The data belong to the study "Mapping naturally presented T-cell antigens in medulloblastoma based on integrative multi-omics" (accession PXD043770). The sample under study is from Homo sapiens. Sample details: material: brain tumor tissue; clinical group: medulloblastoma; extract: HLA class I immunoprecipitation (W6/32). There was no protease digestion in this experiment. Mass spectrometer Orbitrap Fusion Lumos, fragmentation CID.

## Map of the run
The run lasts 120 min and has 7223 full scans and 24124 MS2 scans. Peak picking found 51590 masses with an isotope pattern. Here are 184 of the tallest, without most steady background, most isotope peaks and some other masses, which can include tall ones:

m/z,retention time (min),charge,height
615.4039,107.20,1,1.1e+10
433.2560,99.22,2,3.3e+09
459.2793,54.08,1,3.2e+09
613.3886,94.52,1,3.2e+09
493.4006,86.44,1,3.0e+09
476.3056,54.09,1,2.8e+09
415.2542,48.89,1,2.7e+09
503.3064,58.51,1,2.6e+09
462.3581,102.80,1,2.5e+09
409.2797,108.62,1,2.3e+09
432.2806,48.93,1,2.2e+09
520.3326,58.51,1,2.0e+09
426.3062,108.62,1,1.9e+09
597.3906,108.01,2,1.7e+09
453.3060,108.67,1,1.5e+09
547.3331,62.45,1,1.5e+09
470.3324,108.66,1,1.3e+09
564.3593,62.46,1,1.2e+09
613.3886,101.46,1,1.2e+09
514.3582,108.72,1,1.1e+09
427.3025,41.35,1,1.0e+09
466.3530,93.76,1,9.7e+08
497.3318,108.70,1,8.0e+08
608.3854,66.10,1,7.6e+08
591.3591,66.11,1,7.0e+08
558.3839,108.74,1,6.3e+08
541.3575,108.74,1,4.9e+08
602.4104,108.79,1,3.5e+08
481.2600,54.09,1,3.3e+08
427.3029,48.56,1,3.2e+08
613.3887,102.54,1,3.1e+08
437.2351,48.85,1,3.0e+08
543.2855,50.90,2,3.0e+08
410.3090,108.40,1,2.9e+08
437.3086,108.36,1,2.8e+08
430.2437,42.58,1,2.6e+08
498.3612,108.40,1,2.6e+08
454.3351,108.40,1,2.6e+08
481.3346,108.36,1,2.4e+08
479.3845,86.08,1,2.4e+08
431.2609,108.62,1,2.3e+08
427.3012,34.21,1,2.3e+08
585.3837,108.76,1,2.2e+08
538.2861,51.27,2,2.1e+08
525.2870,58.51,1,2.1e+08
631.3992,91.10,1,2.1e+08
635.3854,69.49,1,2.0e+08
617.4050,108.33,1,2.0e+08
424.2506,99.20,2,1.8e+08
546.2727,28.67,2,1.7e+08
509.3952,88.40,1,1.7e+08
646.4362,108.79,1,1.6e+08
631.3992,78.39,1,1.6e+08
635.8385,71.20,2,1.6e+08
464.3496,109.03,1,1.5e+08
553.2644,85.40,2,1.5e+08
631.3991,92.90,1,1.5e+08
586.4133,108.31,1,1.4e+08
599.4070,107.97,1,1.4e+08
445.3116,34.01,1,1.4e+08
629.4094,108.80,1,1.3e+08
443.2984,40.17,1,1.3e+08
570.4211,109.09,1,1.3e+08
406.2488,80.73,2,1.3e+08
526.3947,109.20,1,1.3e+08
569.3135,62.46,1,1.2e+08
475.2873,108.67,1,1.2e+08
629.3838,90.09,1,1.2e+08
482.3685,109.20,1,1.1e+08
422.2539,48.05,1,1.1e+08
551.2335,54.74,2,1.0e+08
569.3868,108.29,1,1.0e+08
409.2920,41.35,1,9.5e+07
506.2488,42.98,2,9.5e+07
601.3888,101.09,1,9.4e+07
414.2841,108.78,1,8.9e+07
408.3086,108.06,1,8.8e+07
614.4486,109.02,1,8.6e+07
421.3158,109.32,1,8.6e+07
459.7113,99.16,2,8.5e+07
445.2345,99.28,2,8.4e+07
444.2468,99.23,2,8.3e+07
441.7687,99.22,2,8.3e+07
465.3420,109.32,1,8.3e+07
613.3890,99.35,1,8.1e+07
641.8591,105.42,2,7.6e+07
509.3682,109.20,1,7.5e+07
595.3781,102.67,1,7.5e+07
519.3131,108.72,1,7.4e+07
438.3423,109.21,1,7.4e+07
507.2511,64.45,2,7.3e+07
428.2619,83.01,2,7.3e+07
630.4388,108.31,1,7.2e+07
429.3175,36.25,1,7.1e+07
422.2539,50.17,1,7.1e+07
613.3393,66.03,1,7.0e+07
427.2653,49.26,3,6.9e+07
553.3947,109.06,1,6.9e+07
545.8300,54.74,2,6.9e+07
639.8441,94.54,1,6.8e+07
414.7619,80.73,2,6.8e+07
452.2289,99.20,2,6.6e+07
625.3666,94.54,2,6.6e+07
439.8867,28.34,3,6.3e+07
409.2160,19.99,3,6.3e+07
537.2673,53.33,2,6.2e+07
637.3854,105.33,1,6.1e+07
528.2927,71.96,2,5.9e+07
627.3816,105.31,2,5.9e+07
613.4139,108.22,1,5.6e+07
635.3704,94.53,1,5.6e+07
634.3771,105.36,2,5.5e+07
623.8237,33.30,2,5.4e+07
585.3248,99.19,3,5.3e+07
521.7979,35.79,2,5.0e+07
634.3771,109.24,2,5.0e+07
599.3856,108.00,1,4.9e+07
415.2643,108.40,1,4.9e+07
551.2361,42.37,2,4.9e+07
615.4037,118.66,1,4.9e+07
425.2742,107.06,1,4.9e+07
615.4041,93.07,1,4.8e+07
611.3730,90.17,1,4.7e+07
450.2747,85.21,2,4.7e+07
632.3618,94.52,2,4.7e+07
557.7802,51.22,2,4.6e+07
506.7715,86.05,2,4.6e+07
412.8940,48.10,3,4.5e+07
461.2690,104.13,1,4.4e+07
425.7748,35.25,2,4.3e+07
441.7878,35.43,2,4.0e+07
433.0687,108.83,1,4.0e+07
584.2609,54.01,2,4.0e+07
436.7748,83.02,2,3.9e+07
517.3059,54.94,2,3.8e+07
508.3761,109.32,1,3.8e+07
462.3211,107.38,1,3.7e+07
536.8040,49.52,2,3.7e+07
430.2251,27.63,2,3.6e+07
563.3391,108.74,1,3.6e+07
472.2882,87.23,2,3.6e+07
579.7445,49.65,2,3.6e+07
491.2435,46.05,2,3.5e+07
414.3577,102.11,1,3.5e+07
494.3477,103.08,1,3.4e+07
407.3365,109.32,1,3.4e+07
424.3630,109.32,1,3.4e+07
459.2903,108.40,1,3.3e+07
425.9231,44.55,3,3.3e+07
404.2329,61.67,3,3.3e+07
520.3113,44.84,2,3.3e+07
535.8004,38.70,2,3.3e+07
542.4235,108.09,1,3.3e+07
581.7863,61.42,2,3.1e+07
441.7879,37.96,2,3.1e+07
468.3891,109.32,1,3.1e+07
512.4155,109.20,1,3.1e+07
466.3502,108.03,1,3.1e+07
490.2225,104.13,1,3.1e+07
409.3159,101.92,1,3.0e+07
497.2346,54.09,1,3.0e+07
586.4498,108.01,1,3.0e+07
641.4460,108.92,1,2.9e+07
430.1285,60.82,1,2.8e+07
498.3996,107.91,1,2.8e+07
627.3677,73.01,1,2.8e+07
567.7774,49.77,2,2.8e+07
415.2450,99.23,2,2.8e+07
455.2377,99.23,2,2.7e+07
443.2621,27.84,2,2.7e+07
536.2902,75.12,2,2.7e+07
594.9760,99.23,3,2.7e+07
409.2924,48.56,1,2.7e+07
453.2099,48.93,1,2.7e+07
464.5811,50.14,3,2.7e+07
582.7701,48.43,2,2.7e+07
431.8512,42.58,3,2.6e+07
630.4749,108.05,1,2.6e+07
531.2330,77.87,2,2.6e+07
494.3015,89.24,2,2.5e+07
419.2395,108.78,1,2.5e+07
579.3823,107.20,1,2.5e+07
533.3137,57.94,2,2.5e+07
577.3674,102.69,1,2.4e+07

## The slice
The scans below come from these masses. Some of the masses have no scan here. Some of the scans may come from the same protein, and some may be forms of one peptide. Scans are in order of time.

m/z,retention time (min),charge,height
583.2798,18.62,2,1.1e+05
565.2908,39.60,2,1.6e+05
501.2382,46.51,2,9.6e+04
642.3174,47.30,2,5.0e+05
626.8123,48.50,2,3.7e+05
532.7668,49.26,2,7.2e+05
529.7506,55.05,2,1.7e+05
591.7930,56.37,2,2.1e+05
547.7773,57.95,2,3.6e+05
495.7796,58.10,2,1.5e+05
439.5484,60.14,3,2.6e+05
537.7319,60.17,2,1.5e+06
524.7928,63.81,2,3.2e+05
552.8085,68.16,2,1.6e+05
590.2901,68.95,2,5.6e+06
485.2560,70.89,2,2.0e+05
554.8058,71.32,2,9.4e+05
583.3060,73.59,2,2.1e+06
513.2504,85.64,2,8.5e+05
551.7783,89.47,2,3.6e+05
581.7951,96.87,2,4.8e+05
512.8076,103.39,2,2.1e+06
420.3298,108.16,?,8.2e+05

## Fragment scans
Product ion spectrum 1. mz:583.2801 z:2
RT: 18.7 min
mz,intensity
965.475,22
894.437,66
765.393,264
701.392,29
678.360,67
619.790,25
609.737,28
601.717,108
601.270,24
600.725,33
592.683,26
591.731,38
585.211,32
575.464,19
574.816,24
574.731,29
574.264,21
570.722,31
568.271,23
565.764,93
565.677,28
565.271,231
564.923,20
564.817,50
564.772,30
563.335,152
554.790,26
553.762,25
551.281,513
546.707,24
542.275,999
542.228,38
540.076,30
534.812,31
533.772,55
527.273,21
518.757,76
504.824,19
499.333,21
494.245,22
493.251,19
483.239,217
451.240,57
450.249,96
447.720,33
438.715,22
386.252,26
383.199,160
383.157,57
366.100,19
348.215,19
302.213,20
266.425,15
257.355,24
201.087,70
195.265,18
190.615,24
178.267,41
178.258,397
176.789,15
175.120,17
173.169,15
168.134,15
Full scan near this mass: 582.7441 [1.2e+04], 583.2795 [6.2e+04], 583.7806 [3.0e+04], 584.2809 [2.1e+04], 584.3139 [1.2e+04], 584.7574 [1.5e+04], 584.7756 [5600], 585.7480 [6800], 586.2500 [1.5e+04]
Peaks accounted for:
175.12  y1
450.25  y3
563.34  y4
678.36  y5
765.39  y6
383.20  y6^2
894.44  y7
447.72  y7^2
965.48  y8
483.24  y8^2
518.76  y9^2
201.09  b2
386.25  y3-CH4SO
499.33  y4-CH4SO
701.39  y6-CH4SO
438.72  y7-H2O^2
451.24  y8-CH4SO^2
383.16  b4-H2O
585.21  b6-H2O
551.28  precursor-CH4SO^2
Likeliest peptide: EAAESDIM(ox)KR
P(correct): 99%

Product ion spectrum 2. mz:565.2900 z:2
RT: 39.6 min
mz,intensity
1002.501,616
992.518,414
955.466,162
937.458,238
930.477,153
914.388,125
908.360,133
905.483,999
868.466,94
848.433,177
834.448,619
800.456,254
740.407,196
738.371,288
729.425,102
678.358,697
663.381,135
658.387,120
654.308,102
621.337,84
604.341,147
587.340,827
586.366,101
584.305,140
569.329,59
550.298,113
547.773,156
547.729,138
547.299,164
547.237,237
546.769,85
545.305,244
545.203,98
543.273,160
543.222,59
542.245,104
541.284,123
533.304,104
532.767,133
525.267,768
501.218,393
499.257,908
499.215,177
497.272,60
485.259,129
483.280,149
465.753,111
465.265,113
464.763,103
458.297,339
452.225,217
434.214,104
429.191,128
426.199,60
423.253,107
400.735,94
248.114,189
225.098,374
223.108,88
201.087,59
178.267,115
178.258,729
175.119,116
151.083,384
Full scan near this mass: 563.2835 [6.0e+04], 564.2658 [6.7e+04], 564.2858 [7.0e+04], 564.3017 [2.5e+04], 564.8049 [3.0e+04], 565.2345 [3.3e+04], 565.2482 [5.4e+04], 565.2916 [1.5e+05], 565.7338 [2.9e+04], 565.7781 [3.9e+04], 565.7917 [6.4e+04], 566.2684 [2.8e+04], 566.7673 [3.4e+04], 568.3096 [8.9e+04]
Peaks accounted for:
175.12  y1
550.30  y4
621.34  y5
678.36  y6
834.45  y8
905.48  y9
992.52  y10
225.10  b2
452.23  b5
955.47  b10
434.21  b5-H2O
937.46  b10-H2O
Likeliest peptide: HSAGVGAIFDR
P(correct): 99%

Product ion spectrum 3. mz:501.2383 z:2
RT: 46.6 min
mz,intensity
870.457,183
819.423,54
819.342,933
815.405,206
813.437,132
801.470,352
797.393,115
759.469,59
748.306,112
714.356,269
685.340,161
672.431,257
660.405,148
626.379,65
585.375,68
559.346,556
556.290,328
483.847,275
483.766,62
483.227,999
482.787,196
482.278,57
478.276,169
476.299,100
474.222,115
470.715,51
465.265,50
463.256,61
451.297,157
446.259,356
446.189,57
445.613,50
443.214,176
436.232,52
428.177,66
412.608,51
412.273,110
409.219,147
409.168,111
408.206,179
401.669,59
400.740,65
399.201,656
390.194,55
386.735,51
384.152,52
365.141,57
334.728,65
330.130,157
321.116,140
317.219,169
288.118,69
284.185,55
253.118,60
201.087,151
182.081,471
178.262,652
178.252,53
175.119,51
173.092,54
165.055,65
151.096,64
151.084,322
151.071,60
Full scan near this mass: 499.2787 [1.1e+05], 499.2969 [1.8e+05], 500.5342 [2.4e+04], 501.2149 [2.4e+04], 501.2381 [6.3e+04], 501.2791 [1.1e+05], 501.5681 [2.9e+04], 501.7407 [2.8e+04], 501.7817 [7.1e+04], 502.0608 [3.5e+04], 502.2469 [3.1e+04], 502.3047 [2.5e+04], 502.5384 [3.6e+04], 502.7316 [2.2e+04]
Peaks accounted for:
175.12  y1
409.22  y3
556.29  y4
714.36  y6
815.41  y7
408.21  y7^2
288.12  b3
446.19  b5
797.39  y7-H2O
399.20  y7-H2O^2
428.18  b5-H2O
Likeliest peptide: DATGTFFSR
P(correct): 99%

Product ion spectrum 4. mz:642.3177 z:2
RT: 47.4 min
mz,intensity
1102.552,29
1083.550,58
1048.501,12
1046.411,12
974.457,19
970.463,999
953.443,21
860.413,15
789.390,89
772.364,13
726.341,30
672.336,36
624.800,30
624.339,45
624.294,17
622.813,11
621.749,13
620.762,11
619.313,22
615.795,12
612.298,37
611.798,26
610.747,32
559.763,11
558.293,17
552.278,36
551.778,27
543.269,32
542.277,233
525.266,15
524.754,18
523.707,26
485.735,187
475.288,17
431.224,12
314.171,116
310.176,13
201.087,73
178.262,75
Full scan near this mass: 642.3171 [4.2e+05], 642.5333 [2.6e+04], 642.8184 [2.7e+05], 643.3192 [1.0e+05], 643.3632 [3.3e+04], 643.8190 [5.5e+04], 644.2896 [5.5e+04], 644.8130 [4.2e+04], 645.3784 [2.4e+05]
Peaks accounted for:
310.18  y2
525.27  y4
612.30  y5
726.34  y6
970.46  y8
485.74  y8^2
1083.55  y9
542.28  y9^2
201.09  b2
314.17  b3
558.29  b5
672.34  b6
860.41  b8
974.46  b9
1102.55  b10
551.78  b10^2
953.44  y8-NH3
543.27  b10-NH3^2
431.22  int STNK
552.28  b10^2 13C
Likeliest peptide: AEIPFNSTNKY
P(correct): 99%

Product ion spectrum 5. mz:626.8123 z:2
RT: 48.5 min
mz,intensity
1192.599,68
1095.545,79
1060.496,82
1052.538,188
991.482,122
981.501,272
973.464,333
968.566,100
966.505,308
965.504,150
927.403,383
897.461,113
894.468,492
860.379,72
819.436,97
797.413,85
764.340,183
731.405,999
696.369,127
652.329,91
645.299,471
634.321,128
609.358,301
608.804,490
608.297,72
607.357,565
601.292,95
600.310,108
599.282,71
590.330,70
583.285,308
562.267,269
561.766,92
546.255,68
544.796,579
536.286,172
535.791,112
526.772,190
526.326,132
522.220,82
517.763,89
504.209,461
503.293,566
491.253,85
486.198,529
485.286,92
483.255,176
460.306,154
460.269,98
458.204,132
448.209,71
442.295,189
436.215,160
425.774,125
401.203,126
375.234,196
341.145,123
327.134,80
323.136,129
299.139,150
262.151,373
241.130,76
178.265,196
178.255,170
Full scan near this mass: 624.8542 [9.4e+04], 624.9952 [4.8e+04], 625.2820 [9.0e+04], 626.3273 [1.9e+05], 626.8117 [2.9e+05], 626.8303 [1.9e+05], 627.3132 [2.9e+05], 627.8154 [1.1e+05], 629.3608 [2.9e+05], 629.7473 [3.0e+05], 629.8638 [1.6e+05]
Peaks accounted for:
262.15  y2
375.23  y3
503.29  y4
731.41  y6
894.47  y7
981.50  y8
491.25  y8^2
1052.54  y9
526.77  y9^2
522.22  b5
991.48  b9
485.29  y4-H2O
600.31  y5-H2O
601.29  y5-NH3
517.76  y9-H2O^2
341.15  b4-H2O
504.21  b5-H2O
860.38  b8-H2O
973.46  b9-H2O
1060.50  b10-H2O
Likeliest peptide: EAASYLDQISR
P(correct): 99%
Likely interfering peptide: REFPDRLVGY, charge 2, m/z 626.33; its peaks: y5 607.36, b5 645.30, y7 819.44, y8 966.51, y9 1095.55

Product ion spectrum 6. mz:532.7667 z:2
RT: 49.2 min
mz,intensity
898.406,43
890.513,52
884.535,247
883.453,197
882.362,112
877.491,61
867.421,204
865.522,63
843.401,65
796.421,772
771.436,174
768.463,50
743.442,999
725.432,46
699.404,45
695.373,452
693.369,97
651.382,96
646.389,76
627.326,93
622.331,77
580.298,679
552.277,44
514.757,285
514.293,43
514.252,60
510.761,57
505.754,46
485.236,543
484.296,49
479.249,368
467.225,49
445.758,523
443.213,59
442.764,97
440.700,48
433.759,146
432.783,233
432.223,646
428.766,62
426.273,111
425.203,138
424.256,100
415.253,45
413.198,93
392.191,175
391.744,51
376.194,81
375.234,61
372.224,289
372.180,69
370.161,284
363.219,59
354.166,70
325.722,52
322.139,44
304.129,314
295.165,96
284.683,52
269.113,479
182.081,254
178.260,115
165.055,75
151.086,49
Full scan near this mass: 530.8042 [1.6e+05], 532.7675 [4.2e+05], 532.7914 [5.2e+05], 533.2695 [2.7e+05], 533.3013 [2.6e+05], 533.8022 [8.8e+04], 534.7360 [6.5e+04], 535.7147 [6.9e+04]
Peaks accounted for:
182.08  y1
269.11  y2
370.16  y3
580.30  y5
485.24  b4
695.37  b6
796.42  b7
883.45  b8
467.23  b4-H2O
Likeliest peptide: QEVQPITSY
P(correct): 99%
Likely interfering peptide: SSFPGTIISR, charge 2, m/z 532.79; its peaks: b3 322.14, y3 375.23, y6 646.39, y7 743.44, y8 890.51

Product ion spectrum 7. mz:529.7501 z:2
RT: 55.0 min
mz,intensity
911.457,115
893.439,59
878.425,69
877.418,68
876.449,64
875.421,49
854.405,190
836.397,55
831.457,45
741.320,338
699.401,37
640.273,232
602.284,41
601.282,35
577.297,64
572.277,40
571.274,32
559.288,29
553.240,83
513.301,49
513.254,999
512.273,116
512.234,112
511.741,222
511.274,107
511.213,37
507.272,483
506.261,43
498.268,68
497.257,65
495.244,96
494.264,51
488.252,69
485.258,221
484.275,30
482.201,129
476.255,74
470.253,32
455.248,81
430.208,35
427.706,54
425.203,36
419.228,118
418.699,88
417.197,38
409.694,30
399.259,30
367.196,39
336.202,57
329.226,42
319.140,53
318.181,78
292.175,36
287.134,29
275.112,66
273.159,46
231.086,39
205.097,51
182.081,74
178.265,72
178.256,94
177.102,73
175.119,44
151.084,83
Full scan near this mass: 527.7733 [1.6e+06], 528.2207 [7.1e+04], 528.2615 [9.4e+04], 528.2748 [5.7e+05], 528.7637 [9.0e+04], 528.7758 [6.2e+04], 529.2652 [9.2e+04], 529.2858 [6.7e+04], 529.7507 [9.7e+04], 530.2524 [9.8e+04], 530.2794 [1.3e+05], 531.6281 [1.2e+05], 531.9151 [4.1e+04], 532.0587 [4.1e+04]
Peaks accounted for:
182.08  y1
319.14  y2
482.20  y3
553.24  y4
640.27  y5
741.32  y6
854.41  y7
427.71  y7^2
205.10  b2
318.18  b3
419.23  b4
506.26  b5
577.30  b6
877.42  b8
836.40  y7-H2O
418.70  y7-H2O^2
488.25  b5-H2O
559.29  b6-H2O
430.21  b8-H2O^2
177.10  a2
878.43  b8 13C
Likeliest peptide: GFLTSAYHY
P(correct): 99%

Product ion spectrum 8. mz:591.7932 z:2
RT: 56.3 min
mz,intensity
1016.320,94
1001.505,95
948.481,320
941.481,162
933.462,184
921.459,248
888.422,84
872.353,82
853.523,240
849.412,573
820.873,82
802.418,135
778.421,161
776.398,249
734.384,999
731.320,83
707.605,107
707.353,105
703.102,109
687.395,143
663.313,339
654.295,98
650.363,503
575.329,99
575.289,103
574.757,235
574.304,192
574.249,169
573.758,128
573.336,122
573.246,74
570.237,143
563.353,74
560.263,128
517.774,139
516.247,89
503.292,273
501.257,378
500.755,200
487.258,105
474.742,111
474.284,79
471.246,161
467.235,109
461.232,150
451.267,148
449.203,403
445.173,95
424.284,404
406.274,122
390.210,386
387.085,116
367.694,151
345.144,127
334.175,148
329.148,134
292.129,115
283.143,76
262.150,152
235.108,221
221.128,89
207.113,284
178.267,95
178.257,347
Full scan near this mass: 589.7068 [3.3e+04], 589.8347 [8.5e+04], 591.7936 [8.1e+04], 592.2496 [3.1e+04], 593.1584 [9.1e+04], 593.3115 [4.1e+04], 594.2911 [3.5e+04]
Peaks accounted for:
451.27  y3
734.38  y6
367.69  y6^2
849.41  y7
948.48  y8
474.74  y8^2
235.11  b2
334.18  b3
449.20  b4
888.42  b8
1001.51  b9
501.26  b9^2
207.11  a2
Likeliest peptide: SFVDPGERLY
P(correct): 99%

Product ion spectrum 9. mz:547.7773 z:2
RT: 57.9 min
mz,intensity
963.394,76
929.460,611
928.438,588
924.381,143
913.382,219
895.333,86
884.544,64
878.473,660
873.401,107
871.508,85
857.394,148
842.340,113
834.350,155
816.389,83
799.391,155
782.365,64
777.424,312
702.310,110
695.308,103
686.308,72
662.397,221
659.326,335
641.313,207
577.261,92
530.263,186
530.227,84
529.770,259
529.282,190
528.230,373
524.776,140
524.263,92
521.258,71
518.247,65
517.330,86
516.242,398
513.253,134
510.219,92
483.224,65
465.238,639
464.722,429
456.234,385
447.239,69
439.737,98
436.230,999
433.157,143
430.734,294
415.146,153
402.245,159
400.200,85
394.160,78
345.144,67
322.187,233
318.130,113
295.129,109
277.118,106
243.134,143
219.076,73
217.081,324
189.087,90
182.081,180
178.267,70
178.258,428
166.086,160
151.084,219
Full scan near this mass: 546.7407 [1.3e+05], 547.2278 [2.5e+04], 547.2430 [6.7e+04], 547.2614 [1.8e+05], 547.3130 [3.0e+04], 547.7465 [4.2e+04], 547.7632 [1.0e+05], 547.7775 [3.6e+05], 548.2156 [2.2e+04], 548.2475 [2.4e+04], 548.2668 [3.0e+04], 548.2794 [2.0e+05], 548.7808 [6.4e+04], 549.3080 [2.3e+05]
Peaks accounted for:
166.09  y1
322.19  y2
436.23  y3
662.40  y5
777.42  y6
878.47  y7
439.74  y7^2
217.08  b2
318.13  b3
433.16  b4
659.33  b6
929.46  b8
465.24  b8^2
430.73  y7-H2O^2
415.15  b4-H2O
528.23  b5-H2O
641.31  b6-H2O
456.23  b8-H2O^2
189.09  a2
Likeliest peptide: SETDLLNRF
P(correct): 99%

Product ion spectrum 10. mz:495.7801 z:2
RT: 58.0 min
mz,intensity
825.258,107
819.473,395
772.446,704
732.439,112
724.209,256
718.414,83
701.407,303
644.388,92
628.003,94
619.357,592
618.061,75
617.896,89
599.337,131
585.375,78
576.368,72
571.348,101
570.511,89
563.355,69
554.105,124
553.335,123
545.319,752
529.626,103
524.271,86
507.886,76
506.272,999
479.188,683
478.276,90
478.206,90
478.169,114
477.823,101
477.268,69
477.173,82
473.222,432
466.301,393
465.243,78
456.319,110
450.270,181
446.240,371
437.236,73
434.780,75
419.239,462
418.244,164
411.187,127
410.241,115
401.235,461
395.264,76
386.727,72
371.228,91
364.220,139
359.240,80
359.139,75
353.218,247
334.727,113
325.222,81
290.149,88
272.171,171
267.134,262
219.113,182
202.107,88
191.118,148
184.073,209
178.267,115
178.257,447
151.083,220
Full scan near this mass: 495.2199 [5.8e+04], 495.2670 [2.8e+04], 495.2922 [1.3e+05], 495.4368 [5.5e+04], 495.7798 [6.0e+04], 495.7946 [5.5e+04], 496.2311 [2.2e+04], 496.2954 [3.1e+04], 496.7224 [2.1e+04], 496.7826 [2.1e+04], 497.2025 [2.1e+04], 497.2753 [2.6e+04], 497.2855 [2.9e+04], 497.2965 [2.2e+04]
Peaks accounted for:
359.24  y3
545.32  y4
644.39  y5
701.41  y6
772.45  y7
386.73  y7^2
219.11  b2
290.15  b3
446.24  b5
191.12  a2
418.24  a5
Likeliest peptide: FAAGVWLAR
P(correct): 99%

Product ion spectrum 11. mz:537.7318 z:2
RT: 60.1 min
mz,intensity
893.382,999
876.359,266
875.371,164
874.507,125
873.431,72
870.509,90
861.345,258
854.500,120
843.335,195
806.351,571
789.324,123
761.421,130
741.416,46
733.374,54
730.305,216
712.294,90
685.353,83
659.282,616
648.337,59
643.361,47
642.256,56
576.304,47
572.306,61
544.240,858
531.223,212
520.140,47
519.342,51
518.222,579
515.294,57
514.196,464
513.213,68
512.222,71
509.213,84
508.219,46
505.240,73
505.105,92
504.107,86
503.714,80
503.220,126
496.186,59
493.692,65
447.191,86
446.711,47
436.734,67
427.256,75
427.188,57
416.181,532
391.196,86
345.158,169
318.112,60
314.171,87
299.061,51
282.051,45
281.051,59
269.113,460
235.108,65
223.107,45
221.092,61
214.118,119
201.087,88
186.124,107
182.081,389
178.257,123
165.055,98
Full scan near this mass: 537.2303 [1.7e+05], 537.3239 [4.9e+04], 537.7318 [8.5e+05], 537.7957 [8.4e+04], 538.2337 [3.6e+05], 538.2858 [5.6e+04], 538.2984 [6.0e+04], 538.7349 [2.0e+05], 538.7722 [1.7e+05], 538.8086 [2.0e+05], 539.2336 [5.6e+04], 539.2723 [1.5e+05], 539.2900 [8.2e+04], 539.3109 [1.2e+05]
Peaks accounted for:
182.08  y1
269.11  y2
416.18  y3
544.24  y4
730.31  y6
861.35  y7
214.12  b2
345.16  b3
531.22  b5
659.28  b6
806.35  b7
893.38  b8
712.29  y6-H2O
843.34  y7-H2O
513.21  b5-H2O
514.20  b5-NH3
642.26  b6-NH3
789.32  b7-NH3
875.37  b8-H2O
876.36  b8-NH3
186.12  a2
235.11  int FS
318.11  int MGE
Likeliest peptide: NVMGEQFSY
P(correct): 99%

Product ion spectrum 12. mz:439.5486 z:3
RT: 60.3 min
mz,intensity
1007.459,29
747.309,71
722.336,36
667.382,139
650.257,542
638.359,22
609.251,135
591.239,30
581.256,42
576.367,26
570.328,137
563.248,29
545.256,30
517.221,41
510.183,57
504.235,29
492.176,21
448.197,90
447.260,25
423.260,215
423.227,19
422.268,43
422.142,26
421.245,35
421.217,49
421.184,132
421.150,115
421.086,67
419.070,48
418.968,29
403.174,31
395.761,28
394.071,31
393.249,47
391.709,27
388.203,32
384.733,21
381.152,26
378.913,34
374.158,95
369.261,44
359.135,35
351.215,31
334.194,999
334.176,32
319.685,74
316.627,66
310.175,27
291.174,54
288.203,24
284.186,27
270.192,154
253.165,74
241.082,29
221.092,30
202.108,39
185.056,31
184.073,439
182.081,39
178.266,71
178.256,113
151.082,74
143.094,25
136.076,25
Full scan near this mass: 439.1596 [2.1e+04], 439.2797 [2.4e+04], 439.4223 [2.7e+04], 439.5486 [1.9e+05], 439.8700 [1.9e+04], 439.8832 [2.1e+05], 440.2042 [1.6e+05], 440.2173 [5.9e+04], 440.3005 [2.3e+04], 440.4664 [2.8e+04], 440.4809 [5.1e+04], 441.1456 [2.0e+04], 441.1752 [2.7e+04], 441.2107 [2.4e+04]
Peaks accounted for:
182.08  y1
310.18  y2
423.26  y3
570.33  y4
667.38  y5
334.19  y5^2
391.71  y6^2
448.20  b3
650.26  b5
747.31  b6
374.16  b6^2
1007.46  b8
504.24  b8^2
517.22  b4-H2O
316.63  b5-H2O^2
136.08  immonium Y
Likeliest peptide: HYFSDPFLKY
P(correct): 99%

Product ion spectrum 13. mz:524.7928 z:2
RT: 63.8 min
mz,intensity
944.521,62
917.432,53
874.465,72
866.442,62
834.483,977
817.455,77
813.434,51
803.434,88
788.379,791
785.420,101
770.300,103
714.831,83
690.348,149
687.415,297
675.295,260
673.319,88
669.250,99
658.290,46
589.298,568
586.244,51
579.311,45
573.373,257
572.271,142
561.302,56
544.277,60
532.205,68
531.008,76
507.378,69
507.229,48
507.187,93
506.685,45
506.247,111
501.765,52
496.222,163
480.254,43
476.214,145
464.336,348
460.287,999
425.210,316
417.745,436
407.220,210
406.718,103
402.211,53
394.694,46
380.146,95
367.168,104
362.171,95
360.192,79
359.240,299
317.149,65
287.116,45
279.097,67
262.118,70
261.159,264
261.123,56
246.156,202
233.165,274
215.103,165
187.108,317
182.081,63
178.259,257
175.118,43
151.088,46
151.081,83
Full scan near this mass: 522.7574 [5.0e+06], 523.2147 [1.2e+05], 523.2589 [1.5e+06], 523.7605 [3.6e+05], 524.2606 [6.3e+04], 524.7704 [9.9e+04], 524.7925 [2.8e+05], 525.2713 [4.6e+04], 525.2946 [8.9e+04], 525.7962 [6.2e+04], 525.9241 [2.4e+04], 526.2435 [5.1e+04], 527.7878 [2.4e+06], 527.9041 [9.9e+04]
Peaks accounted for:
175.12  y1
246.16  y2
359.24  y3
460.29  y4
573.37  y5
687.42  y6
834.48  y7
417.75  y7^2
215.10  b2
362.17  b3
476.21  b4
589.30  b5
690.35  b6
803.43  b7
874.47  b8
817.46  y7-NH3
572.27  b5-NH3
673.32  b6-NH3
785.42  b7-H2O
187.11  a2
561.30  a5
262.12  int FN
Likeliest peptide: DVFNITIAR
P(correct): 99%

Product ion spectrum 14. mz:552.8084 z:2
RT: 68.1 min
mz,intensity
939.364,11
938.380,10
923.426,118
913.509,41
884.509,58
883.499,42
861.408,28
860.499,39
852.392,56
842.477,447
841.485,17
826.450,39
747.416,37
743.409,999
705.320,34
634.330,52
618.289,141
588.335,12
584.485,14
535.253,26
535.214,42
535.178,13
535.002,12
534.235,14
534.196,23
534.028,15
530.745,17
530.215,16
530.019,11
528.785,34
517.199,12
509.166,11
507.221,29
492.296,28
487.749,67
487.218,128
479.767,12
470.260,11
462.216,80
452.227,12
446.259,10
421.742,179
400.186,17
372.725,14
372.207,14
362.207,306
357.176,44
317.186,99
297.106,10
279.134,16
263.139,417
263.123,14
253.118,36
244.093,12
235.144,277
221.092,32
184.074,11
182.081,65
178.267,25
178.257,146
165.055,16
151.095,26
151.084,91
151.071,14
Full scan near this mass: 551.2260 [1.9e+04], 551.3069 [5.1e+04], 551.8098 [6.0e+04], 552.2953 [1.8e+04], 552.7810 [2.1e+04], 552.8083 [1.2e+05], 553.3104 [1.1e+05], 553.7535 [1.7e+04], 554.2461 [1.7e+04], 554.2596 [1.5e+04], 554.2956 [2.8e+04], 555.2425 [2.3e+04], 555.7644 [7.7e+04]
Peaks accounted for: -
Likeliest peptide: unknown

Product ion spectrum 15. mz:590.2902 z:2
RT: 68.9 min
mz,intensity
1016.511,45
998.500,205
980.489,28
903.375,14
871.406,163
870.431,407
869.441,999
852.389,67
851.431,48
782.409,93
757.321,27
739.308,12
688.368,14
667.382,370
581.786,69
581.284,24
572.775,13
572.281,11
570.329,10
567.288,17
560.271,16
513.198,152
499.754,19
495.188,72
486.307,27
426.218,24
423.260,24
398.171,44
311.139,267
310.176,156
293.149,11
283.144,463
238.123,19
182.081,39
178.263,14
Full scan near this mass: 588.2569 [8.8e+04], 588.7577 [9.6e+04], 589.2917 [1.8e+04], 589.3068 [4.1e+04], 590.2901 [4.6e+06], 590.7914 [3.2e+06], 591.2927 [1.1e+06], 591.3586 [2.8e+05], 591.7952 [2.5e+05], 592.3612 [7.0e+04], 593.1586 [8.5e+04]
Against scan 12, the neutral mass is about 137.06 Da lighter. The peaks in common include scan 12's y1, y2, y3, y4 and y5. Moved by the same mass: that scan's b3 to 311.14 (b2 here), b5 to 513.20 (b4 here).
Peaks accounted for:
182.08  y1
310.18  y2
423.26  y3
570.33  y4
667.38  y5
782.41  y6
869.44  y7
1016.51  y8
311.14  b2
398.17  b3
513.20  b4
757.32  b6
998.50  b8
499.75  b8^2
293.15  y2-NH3
851.43  y7-H2O
426.22  y7-H2O^2
495.19  b4-H2O
739.31  b6-H2O
852.39  b7-H2O
980.49  b8-H2O
283.14  a2
581.28  precursor-H2O^2
486.31  int PFLK
Likeliest peptide: YFSDPFLKY
P(correct): 99%

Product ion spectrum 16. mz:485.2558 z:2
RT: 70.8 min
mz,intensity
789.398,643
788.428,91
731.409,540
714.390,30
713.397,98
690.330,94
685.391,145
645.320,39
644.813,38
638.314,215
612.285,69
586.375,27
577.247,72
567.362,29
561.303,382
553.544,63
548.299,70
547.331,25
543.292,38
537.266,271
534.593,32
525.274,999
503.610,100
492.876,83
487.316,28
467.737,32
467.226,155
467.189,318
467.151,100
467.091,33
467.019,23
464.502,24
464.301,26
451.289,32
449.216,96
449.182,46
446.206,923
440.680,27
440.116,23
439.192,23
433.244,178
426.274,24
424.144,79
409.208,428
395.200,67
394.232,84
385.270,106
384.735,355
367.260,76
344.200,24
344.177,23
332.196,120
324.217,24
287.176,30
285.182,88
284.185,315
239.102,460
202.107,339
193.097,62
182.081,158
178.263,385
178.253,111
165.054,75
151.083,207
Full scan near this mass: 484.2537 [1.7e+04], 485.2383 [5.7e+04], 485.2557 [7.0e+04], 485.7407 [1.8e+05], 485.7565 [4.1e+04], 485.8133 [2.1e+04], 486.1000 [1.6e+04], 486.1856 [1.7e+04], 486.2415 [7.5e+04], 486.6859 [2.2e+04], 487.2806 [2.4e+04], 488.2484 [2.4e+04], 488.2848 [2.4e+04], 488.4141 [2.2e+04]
Peaks accounted for:
182.08  y1
239.10  y2
409.21  y4
537.27  y5
638.31  y6
332.20  b3
433.24  b4
561.30  b5
731.41  b7
788.43  b8
543.29  b5-H2O
713.40  b7-H2O
Likeliest peptide: ALFTQGLGY
P(correct): 99%

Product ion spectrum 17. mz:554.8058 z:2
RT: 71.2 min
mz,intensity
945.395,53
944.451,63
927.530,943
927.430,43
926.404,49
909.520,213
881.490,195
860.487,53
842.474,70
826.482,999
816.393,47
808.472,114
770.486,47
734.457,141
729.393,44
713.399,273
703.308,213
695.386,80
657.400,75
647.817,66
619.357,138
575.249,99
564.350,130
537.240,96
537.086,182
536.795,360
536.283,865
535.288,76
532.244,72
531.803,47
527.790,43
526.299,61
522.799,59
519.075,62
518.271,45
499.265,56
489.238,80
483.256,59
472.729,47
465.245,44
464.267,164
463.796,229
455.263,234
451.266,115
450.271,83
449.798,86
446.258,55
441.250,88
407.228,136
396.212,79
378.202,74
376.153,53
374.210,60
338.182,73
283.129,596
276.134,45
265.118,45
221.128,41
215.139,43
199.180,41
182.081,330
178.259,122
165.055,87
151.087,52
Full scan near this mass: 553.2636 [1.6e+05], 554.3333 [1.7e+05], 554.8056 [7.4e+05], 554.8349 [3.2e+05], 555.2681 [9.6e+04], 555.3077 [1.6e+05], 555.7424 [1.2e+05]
Peaks accounted for:
182.08  y1
283.13  y2
396.21  y3
860.49  y7
499.27  b4
713.40  b6
826.48  b7
927.53  b8
464.27  b8^2
265.12  y2-H2O
378.20  y3-H2O
729.39  y6-H2O
842.47  y7-H2O
695.39  b6-H2O
808.47  b7-H2O
909.52  b8-H2O
455.26  b8-H2O^2
221.13  a2
215.14  int TL
Likeliest peptide: FTLHTLLTY
P(correct): 99%
Likely interfering peptide: LIM(ox)GLILRY, charge 2, m/z 554.33; its peaks: y2 338.18, b3 374.21, y3 451.27, y4 564.35, b6 657.40, y6 734.46, b7 770.49, y7 881.49

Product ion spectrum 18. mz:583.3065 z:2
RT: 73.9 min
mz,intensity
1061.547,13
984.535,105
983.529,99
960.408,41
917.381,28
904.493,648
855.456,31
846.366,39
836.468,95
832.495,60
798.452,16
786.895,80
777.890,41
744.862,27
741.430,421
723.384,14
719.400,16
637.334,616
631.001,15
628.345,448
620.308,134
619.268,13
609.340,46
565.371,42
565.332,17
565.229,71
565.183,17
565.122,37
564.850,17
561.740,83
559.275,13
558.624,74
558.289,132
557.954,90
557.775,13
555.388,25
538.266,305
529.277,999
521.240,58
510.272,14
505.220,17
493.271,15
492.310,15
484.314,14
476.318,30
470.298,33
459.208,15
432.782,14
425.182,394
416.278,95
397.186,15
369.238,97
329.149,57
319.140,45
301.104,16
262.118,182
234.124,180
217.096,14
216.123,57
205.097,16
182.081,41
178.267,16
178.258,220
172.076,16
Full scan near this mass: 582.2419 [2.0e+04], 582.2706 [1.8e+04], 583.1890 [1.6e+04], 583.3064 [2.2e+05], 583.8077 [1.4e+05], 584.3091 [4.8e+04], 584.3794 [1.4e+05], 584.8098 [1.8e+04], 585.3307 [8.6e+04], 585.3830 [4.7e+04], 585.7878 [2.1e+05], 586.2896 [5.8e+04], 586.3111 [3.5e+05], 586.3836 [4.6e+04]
Peaks accounted for:
182.08  y1
319.14  y2
529.28  y4
628.35  y5
741.43  y6
904.49  y7
262.12  b2
425.18  b3
538.27  b4
637.33  b5
984.54  b8
521.24  b4-NH3
620.31  b5-NH3
234.12  a2
397.19  a3
510.27  a4
609.34  a5
Likeliest peptide: NFYLVPLHY
P(correct): 99%

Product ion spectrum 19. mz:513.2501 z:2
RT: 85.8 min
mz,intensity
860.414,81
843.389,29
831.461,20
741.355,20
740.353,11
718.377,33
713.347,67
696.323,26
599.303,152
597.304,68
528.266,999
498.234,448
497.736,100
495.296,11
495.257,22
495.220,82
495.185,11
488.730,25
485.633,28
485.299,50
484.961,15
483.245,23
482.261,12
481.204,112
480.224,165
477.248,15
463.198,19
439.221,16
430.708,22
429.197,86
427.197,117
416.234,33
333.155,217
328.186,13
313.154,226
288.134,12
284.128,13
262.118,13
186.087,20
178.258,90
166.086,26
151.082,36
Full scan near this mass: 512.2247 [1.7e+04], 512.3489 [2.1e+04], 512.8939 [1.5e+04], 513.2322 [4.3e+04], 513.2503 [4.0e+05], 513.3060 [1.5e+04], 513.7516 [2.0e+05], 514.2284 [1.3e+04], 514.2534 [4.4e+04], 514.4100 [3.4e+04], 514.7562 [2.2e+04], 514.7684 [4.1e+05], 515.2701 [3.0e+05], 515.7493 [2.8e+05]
Peaks accounted for:
166.09  y1
313.15  y2
427.20  y3
498.23  y4
597.30  y5
429.20  b4
528.27  b5
599.30  b6
713.35  b7
860.41  b8
480.22  y4-H2O
481.20  y4-NH3
696.32  b7-NH3
843.39  b8-NH3
186.09  int AN
262.12  int NF
328.19  int DLV
333.16  int ANF
Likeliest peptide: AEDLVANFF
P(correct): 99%

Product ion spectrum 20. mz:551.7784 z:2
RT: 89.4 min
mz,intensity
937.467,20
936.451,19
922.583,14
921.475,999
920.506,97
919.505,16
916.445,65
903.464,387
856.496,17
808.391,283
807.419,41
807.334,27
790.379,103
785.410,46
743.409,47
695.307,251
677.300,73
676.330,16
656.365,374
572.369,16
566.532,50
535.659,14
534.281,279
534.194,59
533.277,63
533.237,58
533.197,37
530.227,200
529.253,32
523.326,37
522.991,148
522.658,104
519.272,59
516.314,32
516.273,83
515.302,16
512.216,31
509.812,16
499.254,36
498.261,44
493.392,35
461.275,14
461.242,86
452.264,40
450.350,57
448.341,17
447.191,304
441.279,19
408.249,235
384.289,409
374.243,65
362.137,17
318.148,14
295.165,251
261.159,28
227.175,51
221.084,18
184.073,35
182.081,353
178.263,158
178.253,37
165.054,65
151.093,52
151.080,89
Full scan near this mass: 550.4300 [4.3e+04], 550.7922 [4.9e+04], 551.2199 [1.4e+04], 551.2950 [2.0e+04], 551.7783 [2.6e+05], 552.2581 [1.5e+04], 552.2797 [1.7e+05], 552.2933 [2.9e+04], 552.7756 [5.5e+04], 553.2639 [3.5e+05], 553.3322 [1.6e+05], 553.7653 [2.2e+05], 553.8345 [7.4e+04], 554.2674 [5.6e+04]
Peaks accounted for:
182.08  y1
295.17  y2
408.25  y3
656.37  y5
785.41  y6
916.45  y7
318.15  b3
447.19  b4
695.31  b6
808.39  b7
921.48  b8
530.23  b5-H2O
677.30  b6-H2O
790.38  b7-H2O
903.46  b8-H2O
227.18  int LL
261.16  int FL
362.14  int MET
374.24  int FLL
Likeliest peptide: SVMETFLLY
P(correct): 99%

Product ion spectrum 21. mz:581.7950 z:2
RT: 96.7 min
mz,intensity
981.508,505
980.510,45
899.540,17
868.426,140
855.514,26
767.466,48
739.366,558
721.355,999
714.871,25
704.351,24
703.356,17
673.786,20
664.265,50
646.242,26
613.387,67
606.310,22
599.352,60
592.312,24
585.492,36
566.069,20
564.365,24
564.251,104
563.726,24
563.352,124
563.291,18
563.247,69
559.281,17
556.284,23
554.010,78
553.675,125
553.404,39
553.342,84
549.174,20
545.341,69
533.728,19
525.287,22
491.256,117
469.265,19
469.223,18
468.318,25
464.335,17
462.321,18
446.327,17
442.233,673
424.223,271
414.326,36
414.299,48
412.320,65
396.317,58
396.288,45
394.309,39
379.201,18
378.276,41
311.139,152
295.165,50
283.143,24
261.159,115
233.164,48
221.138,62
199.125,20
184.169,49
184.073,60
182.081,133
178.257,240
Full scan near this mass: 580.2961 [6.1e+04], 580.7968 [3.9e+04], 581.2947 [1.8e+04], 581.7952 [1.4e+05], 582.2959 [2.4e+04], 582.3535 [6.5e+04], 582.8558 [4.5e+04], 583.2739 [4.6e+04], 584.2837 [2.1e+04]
Peaks accounted for:
182.08  y1
295.17  y2
442.23  y3
739.37  y6
311.14  b2
424.22  b3
592.31  b5
721.36  b6
868.43  b7
981.51  b8
283.14  a2
233.16  int FL-CO
261.16  int FL
Likeliest peptide: YFLPAEFLY
P(correct): 99%

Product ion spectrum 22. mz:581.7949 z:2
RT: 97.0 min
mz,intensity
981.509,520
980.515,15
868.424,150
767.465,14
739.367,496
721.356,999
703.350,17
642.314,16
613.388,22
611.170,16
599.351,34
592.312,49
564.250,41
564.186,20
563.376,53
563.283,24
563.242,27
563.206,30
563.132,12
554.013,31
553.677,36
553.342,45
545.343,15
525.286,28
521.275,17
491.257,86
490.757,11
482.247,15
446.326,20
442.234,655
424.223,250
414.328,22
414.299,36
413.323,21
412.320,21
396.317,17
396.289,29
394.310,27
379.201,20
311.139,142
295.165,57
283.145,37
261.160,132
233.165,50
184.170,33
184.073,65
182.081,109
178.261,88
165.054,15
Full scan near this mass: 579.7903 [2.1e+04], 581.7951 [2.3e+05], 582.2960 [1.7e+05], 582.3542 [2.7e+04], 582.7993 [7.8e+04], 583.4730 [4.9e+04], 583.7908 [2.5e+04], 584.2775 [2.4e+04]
The same precursor as scan 21 and at about the same time. Shared peaks include that scan's b5, b6, b7, b8, y1, y2, y3 and y6.
Peaks accounted for:
182.08  y1
295.17  y2
442.23  y3
642.31  y5
739.37  y6
311.14  b2
424.22  b3
521.28  b4
592.31  b5
721.36  b6
868.42  b7
981.51  b8
703.35  b6-H2O
283.15  a2
233.17  int FL-CO
261.16  int FL
Likeliest peptide: YFLPAEFLY
P(correct): 99%

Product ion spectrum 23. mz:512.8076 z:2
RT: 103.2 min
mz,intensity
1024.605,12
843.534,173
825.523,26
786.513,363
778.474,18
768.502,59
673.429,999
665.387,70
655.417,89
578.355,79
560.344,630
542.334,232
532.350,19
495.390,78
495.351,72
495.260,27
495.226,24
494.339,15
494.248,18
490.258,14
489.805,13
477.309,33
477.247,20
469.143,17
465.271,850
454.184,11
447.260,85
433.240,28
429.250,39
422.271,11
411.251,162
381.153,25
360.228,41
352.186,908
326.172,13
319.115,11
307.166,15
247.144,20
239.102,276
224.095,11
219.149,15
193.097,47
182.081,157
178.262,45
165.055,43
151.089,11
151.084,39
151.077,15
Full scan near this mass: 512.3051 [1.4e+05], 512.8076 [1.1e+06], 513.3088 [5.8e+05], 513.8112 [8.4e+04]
Peaks accounted for:
182.08  y1
239.10  y2
352.19  y3
465.27  y4
578.36  y5
665.39  y6
778.47  y7
247.14  b2
360.23  b3
447.26  b4
560.34  b5
673.43  b6
786.51  b7
843.53  b8
429.25  b4-H2O
542.33  b5-H2O
655.42  b6-H2O
768.50  b7-H2O
825.52  b8-H2O
219.15  a2
532.35  a5
1024.61  precursor
Likeliest peptide: FVLSLILGY
P(correct): 99%

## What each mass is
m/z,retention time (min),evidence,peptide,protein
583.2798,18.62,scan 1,EAAESDIM(ox)KR,ATP1A2 (or a close relative)
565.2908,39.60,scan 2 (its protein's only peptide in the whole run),HSAGVGAIFDR,RXRB (or a close relative) (rests on one peptide)
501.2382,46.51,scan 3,DATGTFFSR,TTC3
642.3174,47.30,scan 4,AEIPFNSTNKY,ATP1A2 (or a close relative)
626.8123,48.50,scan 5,EAASYLDQISR,PSME3
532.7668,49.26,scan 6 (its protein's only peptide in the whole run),QEVQPITSY,SHKBP1 (rests on one peptide)
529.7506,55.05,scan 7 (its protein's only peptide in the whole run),GFLTSAYHY,SLF2 (rests on one peptide)
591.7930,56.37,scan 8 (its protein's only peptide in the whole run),SFVDPGERLY,NCK1 (rests on one peptide)
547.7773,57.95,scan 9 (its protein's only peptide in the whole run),SETDLLNRF,DOK4 (rests on one peptide)
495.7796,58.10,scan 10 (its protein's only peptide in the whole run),FAAGVWLAR,TOMM6 (rests on one peptide)
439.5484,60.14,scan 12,HYFSDPFLKY,PON2
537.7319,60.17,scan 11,NVMGEQFSY,ATP6AP1
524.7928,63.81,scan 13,DVFNITIAR,VPS13A
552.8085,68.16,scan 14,unknown,-
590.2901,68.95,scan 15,YFSDPFLKY,PON2
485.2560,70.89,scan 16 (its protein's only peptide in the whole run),ALFTQGLGY,FANCC (rests on one peptide)
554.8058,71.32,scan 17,FTLHTLLTY,MAP3K6
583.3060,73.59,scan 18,NFYLVPLHY,MPV17
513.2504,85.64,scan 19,AEDLVANFF,PSME3
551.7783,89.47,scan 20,SVMETFLLY,MAP3K6
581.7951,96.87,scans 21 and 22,YFLPAEFLY,C11orf54
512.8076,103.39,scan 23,FVLSLILGY,ATP1A2
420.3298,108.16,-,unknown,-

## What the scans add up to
- Scans 1, 4 and 23: 3 peptides of Sodium/potassium-transporting ATPase subunit alpha-2 (ATP1A2, P50993). These scans cover residues 305-313, 476-486 and 822-831 of its 1020 residues. 2 of the peptides could also come from a close relative.
- Scans 5 and 19: 2 peptides of Proteasome activator complex subunit 3 (PSME3, P61289). These scans cover residues 26-34 and 171-181 of its 254 residues.
- Scans 12 and 15: 2 peptides of Serum paraoxonase/arylesterase 2 (PON2, Q15165). These scans cover residues 183-192 of its 354 residues.
- Scans 17 and 20: 2 peptides of Mitogen-activated protein kinase kinase kinase 6 (MAP3K6, O95382). These scans cover residues 476-484 and 1243-1251 of its 1288 residues.